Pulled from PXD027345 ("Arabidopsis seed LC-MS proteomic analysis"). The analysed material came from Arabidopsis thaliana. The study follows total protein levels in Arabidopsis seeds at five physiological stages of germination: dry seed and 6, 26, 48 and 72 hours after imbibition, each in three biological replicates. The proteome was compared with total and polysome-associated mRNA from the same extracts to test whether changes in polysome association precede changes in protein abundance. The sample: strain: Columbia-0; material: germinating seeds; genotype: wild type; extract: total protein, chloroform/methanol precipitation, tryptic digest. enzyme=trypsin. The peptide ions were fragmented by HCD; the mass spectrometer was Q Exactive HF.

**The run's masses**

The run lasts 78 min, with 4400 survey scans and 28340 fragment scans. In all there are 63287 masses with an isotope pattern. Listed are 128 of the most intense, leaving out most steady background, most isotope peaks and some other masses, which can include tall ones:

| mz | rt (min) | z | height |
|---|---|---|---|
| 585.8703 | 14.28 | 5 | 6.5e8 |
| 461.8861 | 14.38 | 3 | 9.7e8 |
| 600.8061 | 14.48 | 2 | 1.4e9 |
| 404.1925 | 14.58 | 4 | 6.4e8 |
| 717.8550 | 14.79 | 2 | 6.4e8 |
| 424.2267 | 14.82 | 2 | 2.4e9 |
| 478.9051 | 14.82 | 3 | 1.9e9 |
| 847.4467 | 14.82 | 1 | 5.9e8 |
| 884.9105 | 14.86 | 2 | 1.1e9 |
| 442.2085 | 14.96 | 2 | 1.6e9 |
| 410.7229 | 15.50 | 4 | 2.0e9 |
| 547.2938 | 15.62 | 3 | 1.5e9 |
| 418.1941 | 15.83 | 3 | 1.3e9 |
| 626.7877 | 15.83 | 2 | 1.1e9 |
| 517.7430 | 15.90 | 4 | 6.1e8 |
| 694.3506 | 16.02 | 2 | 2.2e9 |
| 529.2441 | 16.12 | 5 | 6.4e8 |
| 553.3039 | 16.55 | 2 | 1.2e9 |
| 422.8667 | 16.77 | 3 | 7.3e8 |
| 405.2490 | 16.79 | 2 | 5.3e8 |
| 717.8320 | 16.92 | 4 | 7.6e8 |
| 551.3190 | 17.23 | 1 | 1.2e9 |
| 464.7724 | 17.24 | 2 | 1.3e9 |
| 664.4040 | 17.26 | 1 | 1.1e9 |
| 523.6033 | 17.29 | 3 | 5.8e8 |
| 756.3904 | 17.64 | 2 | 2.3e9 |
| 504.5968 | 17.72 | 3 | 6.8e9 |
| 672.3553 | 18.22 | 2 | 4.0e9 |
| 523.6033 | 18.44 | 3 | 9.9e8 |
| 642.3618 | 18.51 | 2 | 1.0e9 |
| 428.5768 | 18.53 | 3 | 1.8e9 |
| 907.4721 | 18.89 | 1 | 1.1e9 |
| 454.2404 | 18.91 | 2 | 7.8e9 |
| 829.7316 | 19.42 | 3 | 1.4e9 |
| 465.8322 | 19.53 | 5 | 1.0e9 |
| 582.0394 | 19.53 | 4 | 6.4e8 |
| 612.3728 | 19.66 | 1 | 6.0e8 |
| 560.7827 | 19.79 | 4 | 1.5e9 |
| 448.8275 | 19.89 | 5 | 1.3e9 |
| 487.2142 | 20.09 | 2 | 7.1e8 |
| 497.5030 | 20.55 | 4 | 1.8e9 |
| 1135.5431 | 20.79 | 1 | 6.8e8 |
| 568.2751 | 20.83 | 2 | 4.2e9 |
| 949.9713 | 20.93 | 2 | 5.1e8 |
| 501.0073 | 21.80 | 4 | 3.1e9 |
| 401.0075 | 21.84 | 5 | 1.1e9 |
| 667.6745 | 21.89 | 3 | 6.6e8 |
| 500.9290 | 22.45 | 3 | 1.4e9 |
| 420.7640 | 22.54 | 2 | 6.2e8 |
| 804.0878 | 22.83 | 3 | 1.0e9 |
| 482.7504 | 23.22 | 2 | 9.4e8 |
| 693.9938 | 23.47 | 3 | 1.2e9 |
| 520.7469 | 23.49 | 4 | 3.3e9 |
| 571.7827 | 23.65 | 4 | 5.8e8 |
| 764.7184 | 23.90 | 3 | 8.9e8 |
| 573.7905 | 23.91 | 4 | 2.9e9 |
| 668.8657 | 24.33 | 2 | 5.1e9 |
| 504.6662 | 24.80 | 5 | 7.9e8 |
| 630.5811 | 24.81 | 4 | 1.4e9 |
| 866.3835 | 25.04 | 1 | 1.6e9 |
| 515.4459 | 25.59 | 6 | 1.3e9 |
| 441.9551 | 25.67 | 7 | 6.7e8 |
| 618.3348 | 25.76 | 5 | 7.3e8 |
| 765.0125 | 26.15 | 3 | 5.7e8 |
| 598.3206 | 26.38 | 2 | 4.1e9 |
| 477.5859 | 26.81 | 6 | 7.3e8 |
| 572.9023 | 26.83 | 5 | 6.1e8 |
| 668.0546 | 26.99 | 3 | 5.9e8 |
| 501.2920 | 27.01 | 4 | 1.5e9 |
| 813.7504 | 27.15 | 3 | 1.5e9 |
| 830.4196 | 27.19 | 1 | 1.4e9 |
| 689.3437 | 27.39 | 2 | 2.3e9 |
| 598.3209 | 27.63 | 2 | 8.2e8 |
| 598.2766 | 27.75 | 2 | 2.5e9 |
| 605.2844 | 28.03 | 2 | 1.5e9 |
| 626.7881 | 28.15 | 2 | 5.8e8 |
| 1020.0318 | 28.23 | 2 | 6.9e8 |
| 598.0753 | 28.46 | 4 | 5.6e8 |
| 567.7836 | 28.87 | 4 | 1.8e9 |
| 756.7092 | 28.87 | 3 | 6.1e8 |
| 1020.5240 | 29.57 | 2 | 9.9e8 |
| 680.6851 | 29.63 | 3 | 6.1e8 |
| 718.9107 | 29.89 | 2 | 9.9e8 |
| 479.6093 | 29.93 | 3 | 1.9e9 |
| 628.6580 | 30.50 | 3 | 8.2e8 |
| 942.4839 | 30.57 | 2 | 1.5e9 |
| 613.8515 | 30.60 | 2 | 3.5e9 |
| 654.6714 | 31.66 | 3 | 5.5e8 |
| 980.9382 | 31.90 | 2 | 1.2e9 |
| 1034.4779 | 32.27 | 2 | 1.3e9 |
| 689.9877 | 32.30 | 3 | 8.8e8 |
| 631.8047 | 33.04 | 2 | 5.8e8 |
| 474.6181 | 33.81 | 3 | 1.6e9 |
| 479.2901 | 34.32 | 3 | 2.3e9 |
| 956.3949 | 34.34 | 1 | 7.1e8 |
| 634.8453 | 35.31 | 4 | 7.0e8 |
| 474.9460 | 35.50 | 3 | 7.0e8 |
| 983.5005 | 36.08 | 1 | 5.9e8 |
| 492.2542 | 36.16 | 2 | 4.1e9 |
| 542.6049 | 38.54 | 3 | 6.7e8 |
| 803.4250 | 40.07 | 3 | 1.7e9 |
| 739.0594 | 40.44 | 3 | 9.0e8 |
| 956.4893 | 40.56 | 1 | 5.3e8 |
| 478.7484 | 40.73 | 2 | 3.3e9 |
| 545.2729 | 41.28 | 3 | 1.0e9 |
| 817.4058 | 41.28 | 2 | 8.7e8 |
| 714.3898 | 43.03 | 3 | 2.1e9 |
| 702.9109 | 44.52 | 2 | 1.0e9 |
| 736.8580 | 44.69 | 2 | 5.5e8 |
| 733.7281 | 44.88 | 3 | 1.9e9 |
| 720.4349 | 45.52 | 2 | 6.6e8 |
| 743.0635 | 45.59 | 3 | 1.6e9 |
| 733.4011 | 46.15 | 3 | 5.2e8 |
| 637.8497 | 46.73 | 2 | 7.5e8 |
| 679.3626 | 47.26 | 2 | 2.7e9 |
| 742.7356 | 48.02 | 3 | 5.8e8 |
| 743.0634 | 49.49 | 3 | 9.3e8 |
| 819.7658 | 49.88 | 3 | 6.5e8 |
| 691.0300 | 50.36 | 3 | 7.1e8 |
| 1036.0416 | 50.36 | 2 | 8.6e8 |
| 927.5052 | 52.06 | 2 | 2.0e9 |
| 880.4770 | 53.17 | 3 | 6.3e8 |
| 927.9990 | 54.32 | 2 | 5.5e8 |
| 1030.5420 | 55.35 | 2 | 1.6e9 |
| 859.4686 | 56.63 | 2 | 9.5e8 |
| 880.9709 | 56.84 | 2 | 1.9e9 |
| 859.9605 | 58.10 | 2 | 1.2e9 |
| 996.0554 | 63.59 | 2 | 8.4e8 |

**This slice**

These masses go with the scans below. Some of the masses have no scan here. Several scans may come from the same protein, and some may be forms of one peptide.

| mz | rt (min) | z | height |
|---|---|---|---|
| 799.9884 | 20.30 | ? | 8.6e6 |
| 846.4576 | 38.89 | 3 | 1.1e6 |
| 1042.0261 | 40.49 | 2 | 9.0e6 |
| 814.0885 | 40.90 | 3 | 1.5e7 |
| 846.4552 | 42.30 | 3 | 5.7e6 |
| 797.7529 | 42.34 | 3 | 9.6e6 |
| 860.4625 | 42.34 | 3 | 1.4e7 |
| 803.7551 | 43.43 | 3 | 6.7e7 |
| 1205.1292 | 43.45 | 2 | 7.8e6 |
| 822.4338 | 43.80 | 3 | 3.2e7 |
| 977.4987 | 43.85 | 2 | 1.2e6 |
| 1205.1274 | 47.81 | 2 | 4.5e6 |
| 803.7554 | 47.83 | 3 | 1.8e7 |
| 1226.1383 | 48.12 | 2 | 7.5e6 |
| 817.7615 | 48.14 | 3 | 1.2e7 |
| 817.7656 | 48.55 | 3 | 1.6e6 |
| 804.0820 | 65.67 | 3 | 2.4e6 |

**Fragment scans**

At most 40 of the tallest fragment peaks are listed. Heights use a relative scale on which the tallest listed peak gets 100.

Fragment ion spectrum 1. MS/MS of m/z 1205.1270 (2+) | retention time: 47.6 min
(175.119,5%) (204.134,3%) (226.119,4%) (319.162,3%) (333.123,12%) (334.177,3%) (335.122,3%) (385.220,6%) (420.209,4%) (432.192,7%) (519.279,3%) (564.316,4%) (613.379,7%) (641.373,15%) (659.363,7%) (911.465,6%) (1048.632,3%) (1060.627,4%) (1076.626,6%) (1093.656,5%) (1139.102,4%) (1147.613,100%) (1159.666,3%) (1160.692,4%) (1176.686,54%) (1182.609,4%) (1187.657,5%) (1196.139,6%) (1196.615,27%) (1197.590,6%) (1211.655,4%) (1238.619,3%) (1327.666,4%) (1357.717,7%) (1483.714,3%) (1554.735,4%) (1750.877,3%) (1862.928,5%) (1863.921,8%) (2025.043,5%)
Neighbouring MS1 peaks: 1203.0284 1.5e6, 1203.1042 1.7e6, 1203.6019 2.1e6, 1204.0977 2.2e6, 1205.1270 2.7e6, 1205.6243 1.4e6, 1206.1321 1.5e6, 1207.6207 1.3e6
Rank 1: N[Deamidated]LRPFLIAGNNPQGQEWLQGR (0.90)
Peak identities: 175.119: y1 | 659.363: y5 | 1483.714: y13 | 1554.735: y14 | 2025.043: y18 | 1147.613: y20(2+) | 385.220: b3 | 1211.655: b11 | 1750.877: b16 | 1139.102: y20-NH3(2+) | 1196.615: prec-NH3(2+) | 226.119: internal PQ

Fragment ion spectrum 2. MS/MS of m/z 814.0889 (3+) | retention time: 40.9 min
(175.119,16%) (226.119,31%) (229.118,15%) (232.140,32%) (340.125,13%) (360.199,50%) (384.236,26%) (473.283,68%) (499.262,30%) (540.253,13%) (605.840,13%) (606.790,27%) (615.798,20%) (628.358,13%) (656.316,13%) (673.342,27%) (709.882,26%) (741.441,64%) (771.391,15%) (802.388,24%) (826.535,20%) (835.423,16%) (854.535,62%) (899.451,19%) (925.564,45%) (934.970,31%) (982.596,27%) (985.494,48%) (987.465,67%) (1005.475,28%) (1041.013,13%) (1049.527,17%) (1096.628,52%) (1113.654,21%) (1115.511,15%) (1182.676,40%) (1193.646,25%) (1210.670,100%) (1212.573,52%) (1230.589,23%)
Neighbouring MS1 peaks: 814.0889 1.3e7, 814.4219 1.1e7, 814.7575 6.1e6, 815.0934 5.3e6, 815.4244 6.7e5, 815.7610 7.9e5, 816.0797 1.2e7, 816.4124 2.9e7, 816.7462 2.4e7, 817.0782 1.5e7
Rank 1: NLRPFLIAGNNPQGQEW[Dioxidation]LQGR (0.85)
Peak identities: 175.119: y1 | 232.140: y2 | 360.199: y3 | 473.283: y4 | 1005.475: y8 | 1230.589: y10 | 615.798: y10(2+) | 384.236: b3 | 628.358: b5 | 741.441: b6 | 925.564: b8 | 1096.628: b10 | 1210.670: b11 | 605.840: b11(2+) | 802.388: y6-H2O | 987.465: y8-H2O | 1212.573: y10-H2O | 606.790: y10-H2O(2+) | 1193.646: b11-NH3 | 709.882: b13-NH3(2+) | 1182.676: a11 | 226.119: internal PQ

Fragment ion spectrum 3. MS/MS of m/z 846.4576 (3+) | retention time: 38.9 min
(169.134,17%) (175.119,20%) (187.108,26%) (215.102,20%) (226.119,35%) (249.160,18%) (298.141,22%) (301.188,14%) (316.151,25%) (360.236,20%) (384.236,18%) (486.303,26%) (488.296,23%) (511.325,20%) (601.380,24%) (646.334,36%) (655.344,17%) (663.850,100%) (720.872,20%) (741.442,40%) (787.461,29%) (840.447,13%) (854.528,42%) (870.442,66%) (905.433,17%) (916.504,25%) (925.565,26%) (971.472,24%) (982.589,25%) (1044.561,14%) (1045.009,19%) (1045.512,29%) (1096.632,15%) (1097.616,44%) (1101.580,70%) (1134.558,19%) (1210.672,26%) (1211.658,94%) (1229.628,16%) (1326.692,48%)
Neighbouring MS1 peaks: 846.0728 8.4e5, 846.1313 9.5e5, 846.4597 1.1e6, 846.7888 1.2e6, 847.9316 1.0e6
Rank 1: NLRPFLIAGNNPQGQEWLQGRK via the M+1 peak (0.70) or NLRPFLIAGN[Deamidated]NPQGQEWLQGRK (0.15)
A deamidated peptide is hard to tell from a heavier isotope of the unmodified one.
Peak identities for the leading candidate: 360.236: y3 | 488.296: y4 | 601.380: y5 | 301.188: y5(2+) | 787.461: y6 | 916.504: y7 | 1044.561: y8 | 1101.580: y9 | 1229.628: y10 | 1326.692: y11 | 663.850: y11(2+) | 720.872: y12(2+) | 1211.658: y21(2+) | 384.236: b3 | 741.442: b6 | 854.528: b7 | 925.565: b8 | 982.589: b9 | 1096.632: b10 | 1210.672: b11 | 655.344: y11-NH3(2+) | 840.447: prec-NH3(3+) | 226.119: internal PQ

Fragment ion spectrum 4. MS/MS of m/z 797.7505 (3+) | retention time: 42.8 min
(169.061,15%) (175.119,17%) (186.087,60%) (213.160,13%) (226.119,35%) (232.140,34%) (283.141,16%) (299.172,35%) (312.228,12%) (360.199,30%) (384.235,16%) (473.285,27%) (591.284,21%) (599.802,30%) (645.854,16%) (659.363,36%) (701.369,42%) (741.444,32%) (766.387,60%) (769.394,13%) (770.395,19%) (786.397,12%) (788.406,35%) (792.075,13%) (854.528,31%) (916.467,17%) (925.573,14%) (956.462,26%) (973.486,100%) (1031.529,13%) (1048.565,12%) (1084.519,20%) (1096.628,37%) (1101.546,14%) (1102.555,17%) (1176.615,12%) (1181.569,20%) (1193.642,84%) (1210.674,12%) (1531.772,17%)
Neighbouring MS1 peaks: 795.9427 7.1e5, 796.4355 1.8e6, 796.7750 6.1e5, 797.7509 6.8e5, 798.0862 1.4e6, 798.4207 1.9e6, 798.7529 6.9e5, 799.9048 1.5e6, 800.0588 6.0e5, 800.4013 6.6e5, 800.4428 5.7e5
Against scan 1, the neutral mass is about 18.01 Da lighter. Recurring here: scan 1's y1 and y5. Shifted by that mass: that scan's b11 to 1193.642.
Rank 1: NLRPFLIAGNN[Ammonia-loss]PQGQEWLQGR (0.70)
Peak identities: 175.119: y1 | 232.140: y2 | 360.199: y3 | 473.285: y4 | 659.363: y5 | 788.406: y6 | 916.467: y7 | 973.486: y8 | 1101.546: y9 | 599.802: y10(2+) | 384.235: b3 | 741.444: b6 | 854.528: b7 | 1096.628: b10 | 1193.642: b11 | 645.854: b12(2+) | 770.395: y6-H2O | 956.462: y8-NH3 | 1084.519: y9-NH3 | 1181.569: y10-NH3 | 591.284: y10-NH3(2+) | 1176.615: b11-NH3 | 701.369: b13-NH3(2+) | 792.075: prec-NH3(3+) | 186.087: internal QG | 226.119: internal PQ | 283.141: internal PQG | 299.172: internal LQG | 1102.555: y9 isotope

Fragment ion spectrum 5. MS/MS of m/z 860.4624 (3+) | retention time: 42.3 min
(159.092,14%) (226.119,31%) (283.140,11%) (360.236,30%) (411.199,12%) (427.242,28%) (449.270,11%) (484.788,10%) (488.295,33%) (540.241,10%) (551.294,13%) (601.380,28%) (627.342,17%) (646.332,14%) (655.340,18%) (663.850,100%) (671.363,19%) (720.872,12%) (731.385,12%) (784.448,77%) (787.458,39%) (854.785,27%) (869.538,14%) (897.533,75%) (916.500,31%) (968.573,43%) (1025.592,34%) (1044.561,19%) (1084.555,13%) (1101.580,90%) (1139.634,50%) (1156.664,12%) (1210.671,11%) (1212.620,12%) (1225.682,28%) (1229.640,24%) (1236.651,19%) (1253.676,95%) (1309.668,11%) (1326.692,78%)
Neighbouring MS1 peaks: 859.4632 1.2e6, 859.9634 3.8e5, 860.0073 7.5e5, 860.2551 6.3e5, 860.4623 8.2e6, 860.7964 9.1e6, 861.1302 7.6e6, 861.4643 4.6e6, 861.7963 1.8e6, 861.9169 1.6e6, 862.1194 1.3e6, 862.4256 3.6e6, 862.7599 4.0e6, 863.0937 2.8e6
Rank 1: [Carbamyl]-NLRPFLIAGNNPQGQEWLQGRK (0.85)
Peak identities: 360.236: y3 | 488.295: y4 | 601.380: y5 | 787.458: y6 | 916.500: y7 | 1044.561: y8 | 1101.580: y9 | 551.294: y9(2+) | 1229.640: y10 | 1326.692: y11 | 663.850: y11(2+) | 720.872: y12(2+) | 427.242: b3 | 671.363: b5 | 784.448: b6 | 897.533: b7 | 449.270: b7(2+) | 968.573: b8 | 484.788: b8(2+) | 1025.592: b9 | 1139.634: b10 | 1253.676: b11 | 627.342: b11(2+) | 1084.555: y9-NH3 | 1212.620: y10-NH3 | 1309.668: y11-NH3 | 655.340: y11-NH3(2+) | 1236.651: b11-NH3 | 731.385: b13-NH3(2+) | 869.538: a7 | 1225.682: a11 | 854.785: prec-NH3(3+) | 226.119: internal PQ | 283.140: internal PQG | 411.199: internal PQGQ | 540.241: internal PQGQE | 159.092: imm(W)

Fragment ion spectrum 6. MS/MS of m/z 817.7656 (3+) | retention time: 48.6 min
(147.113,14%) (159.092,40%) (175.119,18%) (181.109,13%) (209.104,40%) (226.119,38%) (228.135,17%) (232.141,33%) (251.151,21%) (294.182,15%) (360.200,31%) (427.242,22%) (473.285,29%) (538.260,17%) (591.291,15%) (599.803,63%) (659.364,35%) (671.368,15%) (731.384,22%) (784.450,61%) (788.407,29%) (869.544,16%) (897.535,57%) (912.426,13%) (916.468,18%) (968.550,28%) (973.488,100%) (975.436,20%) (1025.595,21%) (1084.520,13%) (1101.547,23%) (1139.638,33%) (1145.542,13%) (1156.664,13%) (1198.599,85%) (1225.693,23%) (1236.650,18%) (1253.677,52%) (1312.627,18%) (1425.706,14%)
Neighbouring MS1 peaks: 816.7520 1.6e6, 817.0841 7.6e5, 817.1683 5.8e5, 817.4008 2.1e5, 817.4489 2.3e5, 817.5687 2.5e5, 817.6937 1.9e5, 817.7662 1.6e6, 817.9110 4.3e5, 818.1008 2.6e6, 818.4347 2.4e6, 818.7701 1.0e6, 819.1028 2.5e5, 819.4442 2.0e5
Compared with scan 5, this peptide measures about 128.09 Da lighter. Recurring here: scan 5's b3, b5, b6, b7, b9, b10 and b11. Shifted by that mass: that scan's y3 to 232.141 (y2 here), y4 to 360.200 (y3 here), y5 to 473.285 (y4 here), y6 to 659.364 (y5 here), y7 to 788.407 (y6 here).
Rank 1: [Carbamyl]-NLRPFLIAGNNPQGQEWLQGR (0.70)
Peak identities: 175.119: y1 | 232.141: y2 | 360.200: y3 | 473.285: y4 | 659.364: y5 | 788.407: y6 | 916.468: y7 | 973.488: y8 | 1101.547: y9 | 1198.599: y10 | 599.803: y10(2+) | 427.242: b3 | 671.368: b5 | 784.450: b6 | 897.535: b7 | 1025.595: b9 | 1139.638: b10 | 1253.677: b11 | 1084.520: y9-NH3 | 591.291: y10-NH3(2+) | 1236.650: b11-NH3 | 731.384: b13-NH3(2+) | 226.119: internal PQ | 159.092: imm(W)

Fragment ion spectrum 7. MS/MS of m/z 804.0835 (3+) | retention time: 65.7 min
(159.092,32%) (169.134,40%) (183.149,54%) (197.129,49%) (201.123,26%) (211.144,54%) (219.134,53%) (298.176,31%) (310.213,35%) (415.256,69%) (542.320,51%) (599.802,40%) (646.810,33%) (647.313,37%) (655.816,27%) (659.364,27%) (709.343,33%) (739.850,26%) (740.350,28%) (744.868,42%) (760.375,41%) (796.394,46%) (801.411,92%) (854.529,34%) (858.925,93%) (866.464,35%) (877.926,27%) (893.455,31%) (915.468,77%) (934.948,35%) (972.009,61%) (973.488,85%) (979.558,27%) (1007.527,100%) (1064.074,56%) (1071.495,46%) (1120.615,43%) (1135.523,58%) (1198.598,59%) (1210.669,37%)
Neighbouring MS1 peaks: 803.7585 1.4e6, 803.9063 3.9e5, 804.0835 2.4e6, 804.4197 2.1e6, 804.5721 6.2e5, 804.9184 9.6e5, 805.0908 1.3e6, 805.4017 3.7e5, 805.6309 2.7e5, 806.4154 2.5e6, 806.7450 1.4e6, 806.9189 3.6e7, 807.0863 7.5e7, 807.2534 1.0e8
Rank 1: NLRPFLIAGN[Deamidated]N[Deamidated]PQGQEWLQGR (0.45) or NLRPFLIAGNN[Deamidated]PQGQEWLQGR via the M+1 peak (0.10)
A deamidated peptide is hard to tell from a heavier isotope of the unmodified one.
Peak identities for the leading candidate: 659.364: y5 | 973.488: y8 | 1198.598: y10 | 599.802: y10(2+) | 854.529: b7 | 159.092: imm(W)

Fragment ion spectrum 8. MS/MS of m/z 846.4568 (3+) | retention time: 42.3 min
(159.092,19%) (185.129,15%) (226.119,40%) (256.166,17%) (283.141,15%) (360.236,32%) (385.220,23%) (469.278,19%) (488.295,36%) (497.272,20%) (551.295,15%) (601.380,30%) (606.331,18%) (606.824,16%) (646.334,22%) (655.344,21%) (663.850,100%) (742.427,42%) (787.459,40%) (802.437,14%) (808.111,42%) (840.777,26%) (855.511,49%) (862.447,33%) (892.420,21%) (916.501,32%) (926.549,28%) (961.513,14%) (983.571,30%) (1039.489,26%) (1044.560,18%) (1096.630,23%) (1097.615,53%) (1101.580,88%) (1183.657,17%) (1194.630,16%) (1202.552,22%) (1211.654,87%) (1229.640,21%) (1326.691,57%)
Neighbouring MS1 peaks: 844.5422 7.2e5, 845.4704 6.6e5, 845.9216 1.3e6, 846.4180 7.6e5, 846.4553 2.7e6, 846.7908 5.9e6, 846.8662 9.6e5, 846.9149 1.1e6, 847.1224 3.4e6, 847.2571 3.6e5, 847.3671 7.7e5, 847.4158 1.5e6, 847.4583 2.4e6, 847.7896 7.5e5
Against scan 1, the neutral mass is about 128.11 Da heavier. The peaks in common include scan 1's b3 and b11. Shifted by that mass: scan 1's y5 to 787.459 (y6 here).
Rank 1: N[Deamidated]LRPFLIAGNNPQGQEWLQGRK (0.98)
Peak identities: 360.236: y3 | 488.295: y4 | 601.380: y5 | 787.459: y6 | 916.501: y7 | 1044.560: y8 | 1101.580: y9 | 551.295: y9(2+) | 1229.640: y10 | 1326.691: y11 | 663.850: y11(2+) | 808.111: y21(3+) | 385.220: b3 | 742.427: b6 | 855.511: b7 | 926.549: b8 | 983.571: b9 | 1097.615: b10 | 1211.654: b11 | 606.331: b11(2+) | 655.344: y11-NH3(2+) | 1194.630: b11-NH3 | 1183.657: a11 | 840.777: prec-NH3(3+) | 185.129: internal IA | 226.119: internal PQ | 283.141: internal PQG | 159.092: imm(W)

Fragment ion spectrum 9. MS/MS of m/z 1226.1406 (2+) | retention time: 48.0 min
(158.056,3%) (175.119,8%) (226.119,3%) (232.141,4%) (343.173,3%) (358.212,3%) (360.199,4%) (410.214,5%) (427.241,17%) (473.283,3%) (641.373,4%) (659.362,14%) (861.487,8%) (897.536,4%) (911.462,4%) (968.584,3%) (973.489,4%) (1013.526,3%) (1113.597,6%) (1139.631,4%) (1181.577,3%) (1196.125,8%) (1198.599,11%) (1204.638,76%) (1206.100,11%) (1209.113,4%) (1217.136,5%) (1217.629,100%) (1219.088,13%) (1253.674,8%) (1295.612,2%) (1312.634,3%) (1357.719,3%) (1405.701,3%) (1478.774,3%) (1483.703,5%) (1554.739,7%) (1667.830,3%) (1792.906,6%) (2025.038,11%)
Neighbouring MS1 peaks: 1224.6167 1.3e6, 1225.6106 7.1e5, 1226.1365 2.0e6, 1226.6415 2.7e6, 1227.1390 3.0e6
Against scan 5, this peptide measures about 128.10 Da lighter. Shared peaks include scan 5's b3, b7, b10 and b11. Moved by the same mass: scan 5's y3 to 232.141 (y2 here), y4 to 360.199 (y3 here), y5 to 473.283 (y4 here), y6 to 659.362 (y5 here), y9 to 973.489 (y8 here).
Rank 1: [Carbamyl]-NLRPFLIAGNNPQGQEWLQGR (0.90)
Peak identities: 175.119: y1 | 232.141: y2 | 360.199: y3 | 473.283: y4 | 659.362: y5 | 973.489: y8 | 1198.599: y10 | 1312.634: y11 | 1483.703: y13 | 1554.739: y14 | 1667.830: y15 | 2025.038: y18 | 158.056: b1 | 427.241: b3 | 897.536: b7 | 1139.631: b10 | 1253.674: b11 | 1478.774: b13 | 1792.906: b16 | 343.173: y3-NH3 | 1181.577: y10-NH3 | 1295.612: y11-NH3 | 410.214: b3-NH3 | 1217.136: prec-H2O(2+) | 1217.629: prec-NH3(2+) | 226.119: internal PQ | 358.212: internal PFL

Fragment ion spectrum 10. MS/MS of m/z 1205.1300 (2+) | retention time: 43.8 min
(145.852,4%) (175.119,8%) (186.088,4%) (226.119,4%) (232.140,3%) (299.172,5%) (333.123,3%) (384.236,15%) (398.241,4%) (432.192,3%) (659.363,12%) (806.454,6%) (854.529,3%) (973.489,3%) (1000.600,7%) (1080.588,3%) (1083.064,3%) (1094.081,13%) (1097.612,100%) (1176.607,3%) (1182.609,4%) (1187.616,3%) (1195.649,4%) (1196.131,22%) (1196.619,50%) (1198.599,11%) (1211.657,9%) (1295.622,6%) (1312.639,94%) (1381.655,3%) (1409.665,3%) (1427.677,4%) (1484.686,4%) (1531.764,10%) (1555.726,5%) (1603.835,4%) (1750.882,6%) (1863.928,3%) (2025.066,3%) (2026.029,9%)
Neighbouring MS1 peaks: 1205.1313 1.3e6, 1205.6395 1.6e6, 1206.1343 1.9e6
The same precursor as scan 1, but 4 min earlier. A modification may sit on another residue here, which would move the fragments between the two sites. Recurring here: that scan's b11, b16, y1 and y5.
Rank 1: NLRPFLIAGN[Deamidated]NPQGQEWLQGR (0.99)
Peak identities: 175.119: y1 | 232.140: y2 | 659.363: y5 | 973.489: y8 | 1198.599: y10 | 1312.639: y11 | 1427.677: y12 | 1484.686: y13 | 1555.726: y14 | 2026.029: y18 | 384.236: b3 | 854.529: b7 | 1097.612: b10 | 1211.657: b11 | 1750.882: b16 | 1295.622: y11-NH3 | 1409.665: y12-H2O | 1080.588: b10-NH3 | 1603.835: b15-H2O | 1196.131: prec-H2O(2+) | 1196.619: prec-NH3(2+) | 186.088: internal QG | 226.119: internal PQ | 299.172: internal LQG

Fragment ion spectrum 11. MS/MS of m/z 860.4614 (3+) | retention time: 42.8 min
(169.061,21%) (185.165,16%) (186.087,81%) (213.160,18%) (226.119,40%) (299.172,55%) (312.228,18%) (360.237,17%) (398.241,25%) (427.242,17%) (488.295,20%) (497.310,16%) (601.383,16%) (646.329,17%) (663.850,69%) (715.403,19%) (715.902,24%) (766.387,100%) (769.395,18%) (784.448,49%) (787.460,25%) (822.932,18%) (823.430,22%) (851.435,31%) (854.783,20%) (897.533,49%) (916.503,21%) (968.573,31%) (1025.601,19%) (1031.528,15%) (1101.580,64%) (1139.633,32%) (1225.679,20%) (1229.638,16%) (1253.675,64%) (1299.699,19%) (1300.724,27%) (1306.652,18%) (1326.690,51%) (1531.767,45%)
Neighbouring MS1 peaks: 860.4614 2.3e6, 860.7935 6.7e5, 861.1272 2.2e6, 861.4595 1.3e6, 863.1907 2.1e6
Same precursor as scan 5. The peaks in common include that scan's y4, y5, y6, y7, y9, y10, y11 and y11(2+).
Rank 1: [Carbamyl]-NLRPFLIAGNNPQGQEWLQGRK (0.80)
Peak identities: 360.237: y3 | 488.295: y4 | 601.383: y5 | 787.460: y6 | 916.503: y7 | 1101.580: y9 | 1229.638: y10 | 1326.690: y11 | 663.850: y11(2+) | 427.242: b3 | 784.448: b6 | 897.533: b7 | 968.573: b8 | 1139.633: b10 | 1253.675: b11 | 823.430: b15-H2O(2+) | 1225.679: a11 | 854.783: prec-NH3(3+) | 186.087: internal QG | 226.119: internal PQ | 299.172: internal LQG

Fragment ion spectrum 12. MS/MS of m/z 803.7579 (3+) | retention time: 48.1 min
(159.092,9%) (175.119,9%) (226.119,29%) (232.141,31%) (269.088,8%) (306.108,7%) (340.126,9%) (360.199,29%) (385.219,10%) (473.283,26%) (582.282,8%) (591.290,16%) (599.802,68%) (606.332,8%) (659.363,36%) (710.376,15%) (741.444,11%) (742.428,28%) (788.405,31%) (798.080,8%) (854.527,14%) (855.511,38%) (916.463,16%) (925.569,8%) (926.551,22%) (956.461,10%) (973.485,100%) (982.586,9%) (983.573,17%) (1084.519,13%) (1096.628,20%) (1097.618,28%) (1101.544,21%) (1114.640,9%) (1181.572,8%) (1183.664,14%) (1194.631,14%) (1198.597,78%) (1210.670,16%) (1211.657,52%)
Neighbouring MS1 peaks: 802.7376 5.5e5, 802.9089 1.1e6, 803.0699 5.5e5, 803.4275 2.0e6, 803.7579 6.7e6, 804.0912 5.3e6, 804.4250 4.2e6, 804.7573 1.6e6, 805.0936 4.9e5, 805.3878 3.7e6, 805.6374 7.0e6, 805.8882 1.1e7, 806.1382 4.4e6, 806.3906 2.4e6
Same neutral mass as scan 10, at another charge, but 4 min later. A modification may sit on another residue here, which would move the fragments between the two sites. The peaks in common include that scan's b10, b11, y1, y2, y5, y8 and y10.
Rank 1: N[Deamidated]LRPFLIAGNNPQGQEWLQGR (0.90)
Peak identities: 175.119: y1 | 232.141: y2 | 360.199: y3 | 473.283: y4 | 659.363: y5 | 788.405: y6 | 916.463: y7 | 973.485: y8 | 1101.544: y9 | 1198.597: y10 | 599.802: y10(2+) | 385.219: b3 | 742.428: b6 | 855.511: b7 | 926.551: b8 | 983.573: b9 | 1097.618: b10 | 1211.657: b11 | 606.332: b11(2+) | 956.461: y8-NH3 | 1084.519: y9-NH3 | 1181.572: y10-NH3 | 591.290: y10-NH3(2+) | 1194.631: b11-NH3 | 710.376: b13-NH3(2+) | 1183.664: a11 | 798.080: prec-NH3(3+) | 226.119: internal PQ | 159.092: imm(W)

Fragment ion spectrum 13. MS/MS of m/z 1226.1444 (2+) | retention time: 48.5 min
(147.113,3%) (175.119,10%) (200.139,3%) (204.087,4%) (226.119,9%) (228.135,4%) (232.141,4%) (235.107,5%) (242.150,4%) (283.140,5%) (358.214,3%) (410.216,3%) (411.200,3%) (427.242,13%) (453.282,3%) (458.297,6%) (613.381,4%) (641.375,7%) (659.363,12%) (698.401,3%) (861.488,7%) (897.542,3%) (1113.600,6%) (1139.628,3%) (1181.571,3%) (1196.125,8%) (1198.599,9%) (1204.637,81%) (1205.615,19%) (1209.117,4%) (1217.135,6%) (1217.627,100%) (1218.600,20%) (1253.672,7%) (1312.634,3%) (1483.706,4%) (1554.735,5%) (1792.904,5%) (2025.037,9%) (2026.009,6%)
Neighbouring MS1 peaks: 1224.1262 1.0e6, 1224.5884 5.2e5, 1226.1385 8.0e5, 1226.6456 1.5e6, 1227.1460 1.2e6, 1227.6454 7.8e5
Rank 1: [Carbamyl]-NLRPFLIAGNNPQGQEWLQGR (0.35)
Peak identities: 175.119: y1 | 232.141: y2 | 659.363: y5 | 1198.599: y10 | 1312.634: y11 | 1483.706: y13 | 1554.735: y14 | 2025.037: y18 | 427.242: b3 | 897.542: b7 | 1139.628: b10 | 1253.672: b11 | 1792.904: b16 | 1181.571: y10-NH3 | 410.216: b3-NH3 | 1217.135: prec-H2O(2+) | 1217.627: prec-NH3(2+) | 226.119: internal PQ | 242.150: internal LQ | 283.140: internal PQG | 358.214: internal PFL | 411.200: internal PQGQ

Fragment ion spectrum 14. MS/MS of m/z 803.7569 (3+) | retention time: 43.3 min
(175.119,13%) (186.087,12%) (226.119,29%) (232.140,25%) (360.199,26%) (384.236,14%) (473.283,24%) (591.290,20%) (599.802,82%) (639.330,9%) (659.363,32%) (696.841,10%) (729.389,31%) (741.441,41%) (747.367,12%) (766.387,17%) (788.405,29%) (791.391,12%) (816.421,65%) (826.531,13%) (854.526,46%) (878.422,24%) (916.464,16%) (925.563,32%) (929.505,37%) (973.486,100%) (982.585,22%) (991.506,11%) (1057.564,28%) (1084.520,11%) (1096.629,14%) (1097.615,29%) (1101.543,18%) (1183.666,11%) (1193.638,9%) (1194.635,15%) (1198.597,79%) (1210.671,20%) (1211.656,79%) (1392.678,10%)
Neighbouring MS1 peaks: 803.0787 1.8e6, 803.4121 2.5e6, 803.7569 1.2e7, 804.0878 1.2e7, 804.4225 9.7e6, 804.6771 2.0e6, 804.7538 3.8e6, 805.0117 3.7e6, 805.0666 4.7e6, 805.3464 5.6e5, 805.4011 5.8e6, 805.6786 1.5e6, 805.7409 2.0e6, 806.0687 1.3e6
Rank 1: NLRPFLIAGNNPQGQEWLQGR via the M+1 peak (0.40) or NLRPFLIAGNN[Deamidated]PQGQEWLQGR (0.25) or NLRPFLIAGN[Deamidated]NPQGQEWLQGR (0.25)
Peak identities for the leading candidate: 175.119: y1 | 232.140: y2 | 360.199: y3 | 473.283: y4 | 659.363: y5 | 788.405: y6 | 916.464: y7 | 973.486: y8 | 1101.543: y9 | 1198.597: y10 | 599.802: y10(2+) | 384.236: b3 | 741.441: b6 | 854.526: b7 | 925.563: b8 | 982.585: b9 | 1096.629: b10 | 1210.671: b11 | 1084.520: y9-NH3 | 591.290: y10-NH3(2+) | 1193.638: b11-NH3 | 826.531: a7 | 186.087: internal QG | 226.119: internal PQ | 1194.635: b11-NH3 isotope

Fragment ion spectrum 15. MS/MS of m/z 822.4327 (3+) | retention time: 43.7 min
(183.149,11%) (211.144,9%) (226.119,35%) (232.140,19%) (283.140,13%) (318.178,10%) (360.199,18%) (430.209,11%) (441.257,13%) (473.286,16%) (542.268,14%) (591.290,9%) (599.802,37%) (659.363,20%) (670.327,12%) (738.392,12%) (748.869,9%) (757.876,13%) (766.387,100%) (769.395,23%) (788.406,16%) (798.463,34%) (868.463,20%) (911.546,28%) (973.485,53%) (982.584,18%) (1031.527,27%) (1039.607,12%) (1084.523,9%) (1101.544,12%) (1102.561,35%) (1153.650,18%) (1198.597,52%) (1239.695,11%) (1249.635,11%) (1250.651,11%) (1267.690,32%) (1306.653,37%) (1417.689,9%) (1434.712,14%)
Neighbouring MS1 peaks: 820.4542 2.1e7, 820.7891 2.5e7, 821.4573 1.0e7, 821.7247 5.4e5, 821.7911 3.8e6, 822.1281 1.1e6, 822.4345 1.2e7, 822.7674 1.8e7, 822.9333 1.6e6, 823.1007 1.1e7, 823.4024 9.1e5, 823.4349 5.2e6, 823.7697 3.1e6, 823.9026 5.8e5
Compared with scan 9, the neutral mass is about 14.01 Da heavier. The peaks in common include scan 9's y2, y3, y4, y5, y8 and y10. Moved by the same mass: that scan's b3 to 441.257, b7 to 911.546, b10 to 1153.650, b11 to 1267.690.
Rank 1: [Carbamidomethyl]-NLRPFLIAGNNPQGQEWLQGR (0.50)
Peak identities: 232.140: y2 | 360.199: y3 | 473.286: y4 | 659.363: y5 | 788.406: y6 | 973.485: y8 | 1101.544: y9 | 1198.597: y10 | 599.802: y10(2+) | 441.257: b3 | 798.463: b6 | 911.546: b7 | 982.584: b8 | 1039.607: b9 | 1153.650: b10 | 1267.690: b11 | 1084.523: y9-NH3 | 542.268: y9-H2O(2+) | 591.290: y10-NH3(2+) | 738.392: b13-NH3(2+) | 1239.695: a11 | 226.119: internal PQ | 283.140: internal PQG

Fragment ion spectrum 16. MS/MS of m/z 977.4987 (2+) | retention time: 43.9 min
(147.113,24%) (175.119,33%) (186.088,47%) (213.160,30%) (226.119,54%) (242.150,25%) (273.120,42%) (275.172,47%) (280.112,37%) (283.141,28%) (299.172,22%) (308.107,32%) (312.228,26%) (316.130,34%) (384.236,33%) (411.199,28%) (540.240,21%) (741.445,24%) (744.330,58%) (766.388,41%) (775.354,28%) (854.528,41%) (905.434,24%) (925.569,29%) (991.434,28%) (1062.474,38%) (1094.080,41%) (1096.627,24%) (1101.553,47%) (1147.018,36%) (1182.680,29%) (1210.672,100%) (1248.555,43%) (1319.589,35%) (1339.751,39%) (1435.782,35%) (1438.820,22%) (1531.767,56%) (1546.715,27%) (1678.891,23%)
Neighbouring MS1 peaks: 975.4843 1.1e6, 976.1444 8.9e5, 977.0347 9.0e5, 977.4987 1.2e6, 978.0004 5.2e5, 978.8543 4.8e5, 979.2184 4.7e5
Against scan 2, this peptide measures about 486.26 Da lighter. Recurring here: scan 2's b3, b6, b8, b10 and b11. Moved by the same mass: scan 2's y10 to 744.330 (y6 here).
Rank 1: NLRPFLIAGNNPQGQEW (0.90)
Peak identities: 744.330: y6 | 384.236: b3 | 741.445: b6 | 854.528: b7 | 925.569: b8 | 1096.627: b10 | 1210.672: b11 | 1435.782: b13 | 316.130: y2-H2O | 1182.680: a11 | 242.150: internal IAG | 283.141: internal PQG | 411.199: internal PQGQ | 540.240: internal PQGQE

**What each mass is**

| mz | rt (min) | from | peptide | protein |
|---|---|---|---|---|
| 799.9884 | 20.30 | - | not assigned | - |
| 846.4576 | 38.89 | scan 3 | NLRPFLIAGNNPQGQEWLQGRK via the M+1 peak (uncertain) | CRB |
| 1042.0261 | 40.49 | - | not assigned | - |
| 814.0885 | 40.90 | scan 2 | NLRPFLIAGNNPQGQEW[Dioxidation]LQGR | CRB |
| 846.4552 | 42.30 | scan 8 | N[Deamidated]LRPFLIAGNNPQGQEWLQGRK | CRB |
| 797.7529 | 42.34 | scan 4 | NLRPFLIAGNN[Ammonia-loss]PQGQEWLQGR (uncertain) | CRB, if the peptide is right |
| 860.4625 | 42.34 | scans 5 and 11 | [Carbamyl]-NLRPFLIAGNNPQGQEWLQGRK | CRB |
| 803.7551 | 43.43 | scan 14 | NLRPFLIAGNNPQGQEWLQGR via the M+1 peak (modification uncertain) | CRB |
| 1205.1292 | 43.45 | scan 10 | NLRPFLIAGN[Deamidated]NPQGQEWLQGR | CRB |
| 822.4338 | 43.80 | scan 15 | [Carbamidomethyl]-NLRPFLIAGNNPQGQEWLQGR (uncertain) | CRB, if the peptide is right |
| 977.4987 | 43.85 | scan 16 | NLRPFLIAGNNPQGQEW | CRB |
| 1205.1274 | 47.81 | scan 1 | N[Deamidated]LRPFLIAGNNPQGQEWLQGR | CRB |
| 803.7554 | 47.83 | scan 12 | N[Deamidated]LRPFLIAGNNPQGQEWLQGR | CRB |
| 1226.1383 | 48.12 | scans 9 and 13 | [Carbamyl]-NLRPFLIAGNNPQGQEWLQGR | CRB |
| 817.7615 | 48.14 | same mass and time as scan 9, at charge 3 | [Carbamyl]-NLRPFLIAGNNPQGQEWLQGR | CRB |
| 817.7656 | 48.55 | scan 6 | [Carbamyl]-NLRPFLIAGNNPQGQEWLQGR (uncertain) | CRB, if the peptide is right |
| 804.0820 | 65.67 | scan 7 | NLRPFLIAGN[Deamidated]N[Deamidated]PQGQEWLQGR (only a guess) | CRB, if the peptide is right |

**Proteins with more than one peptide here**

- Scans 1, 2, 3, 5, 8, 9, 10, 12, 14 and 16: 3 peptides of 12S seed storage protein CRB (CRB, P15456). These scans cover residues 180-201 of its 455 residues. Scans 4, 6, 7, 11, 13 and 15 may belong here too.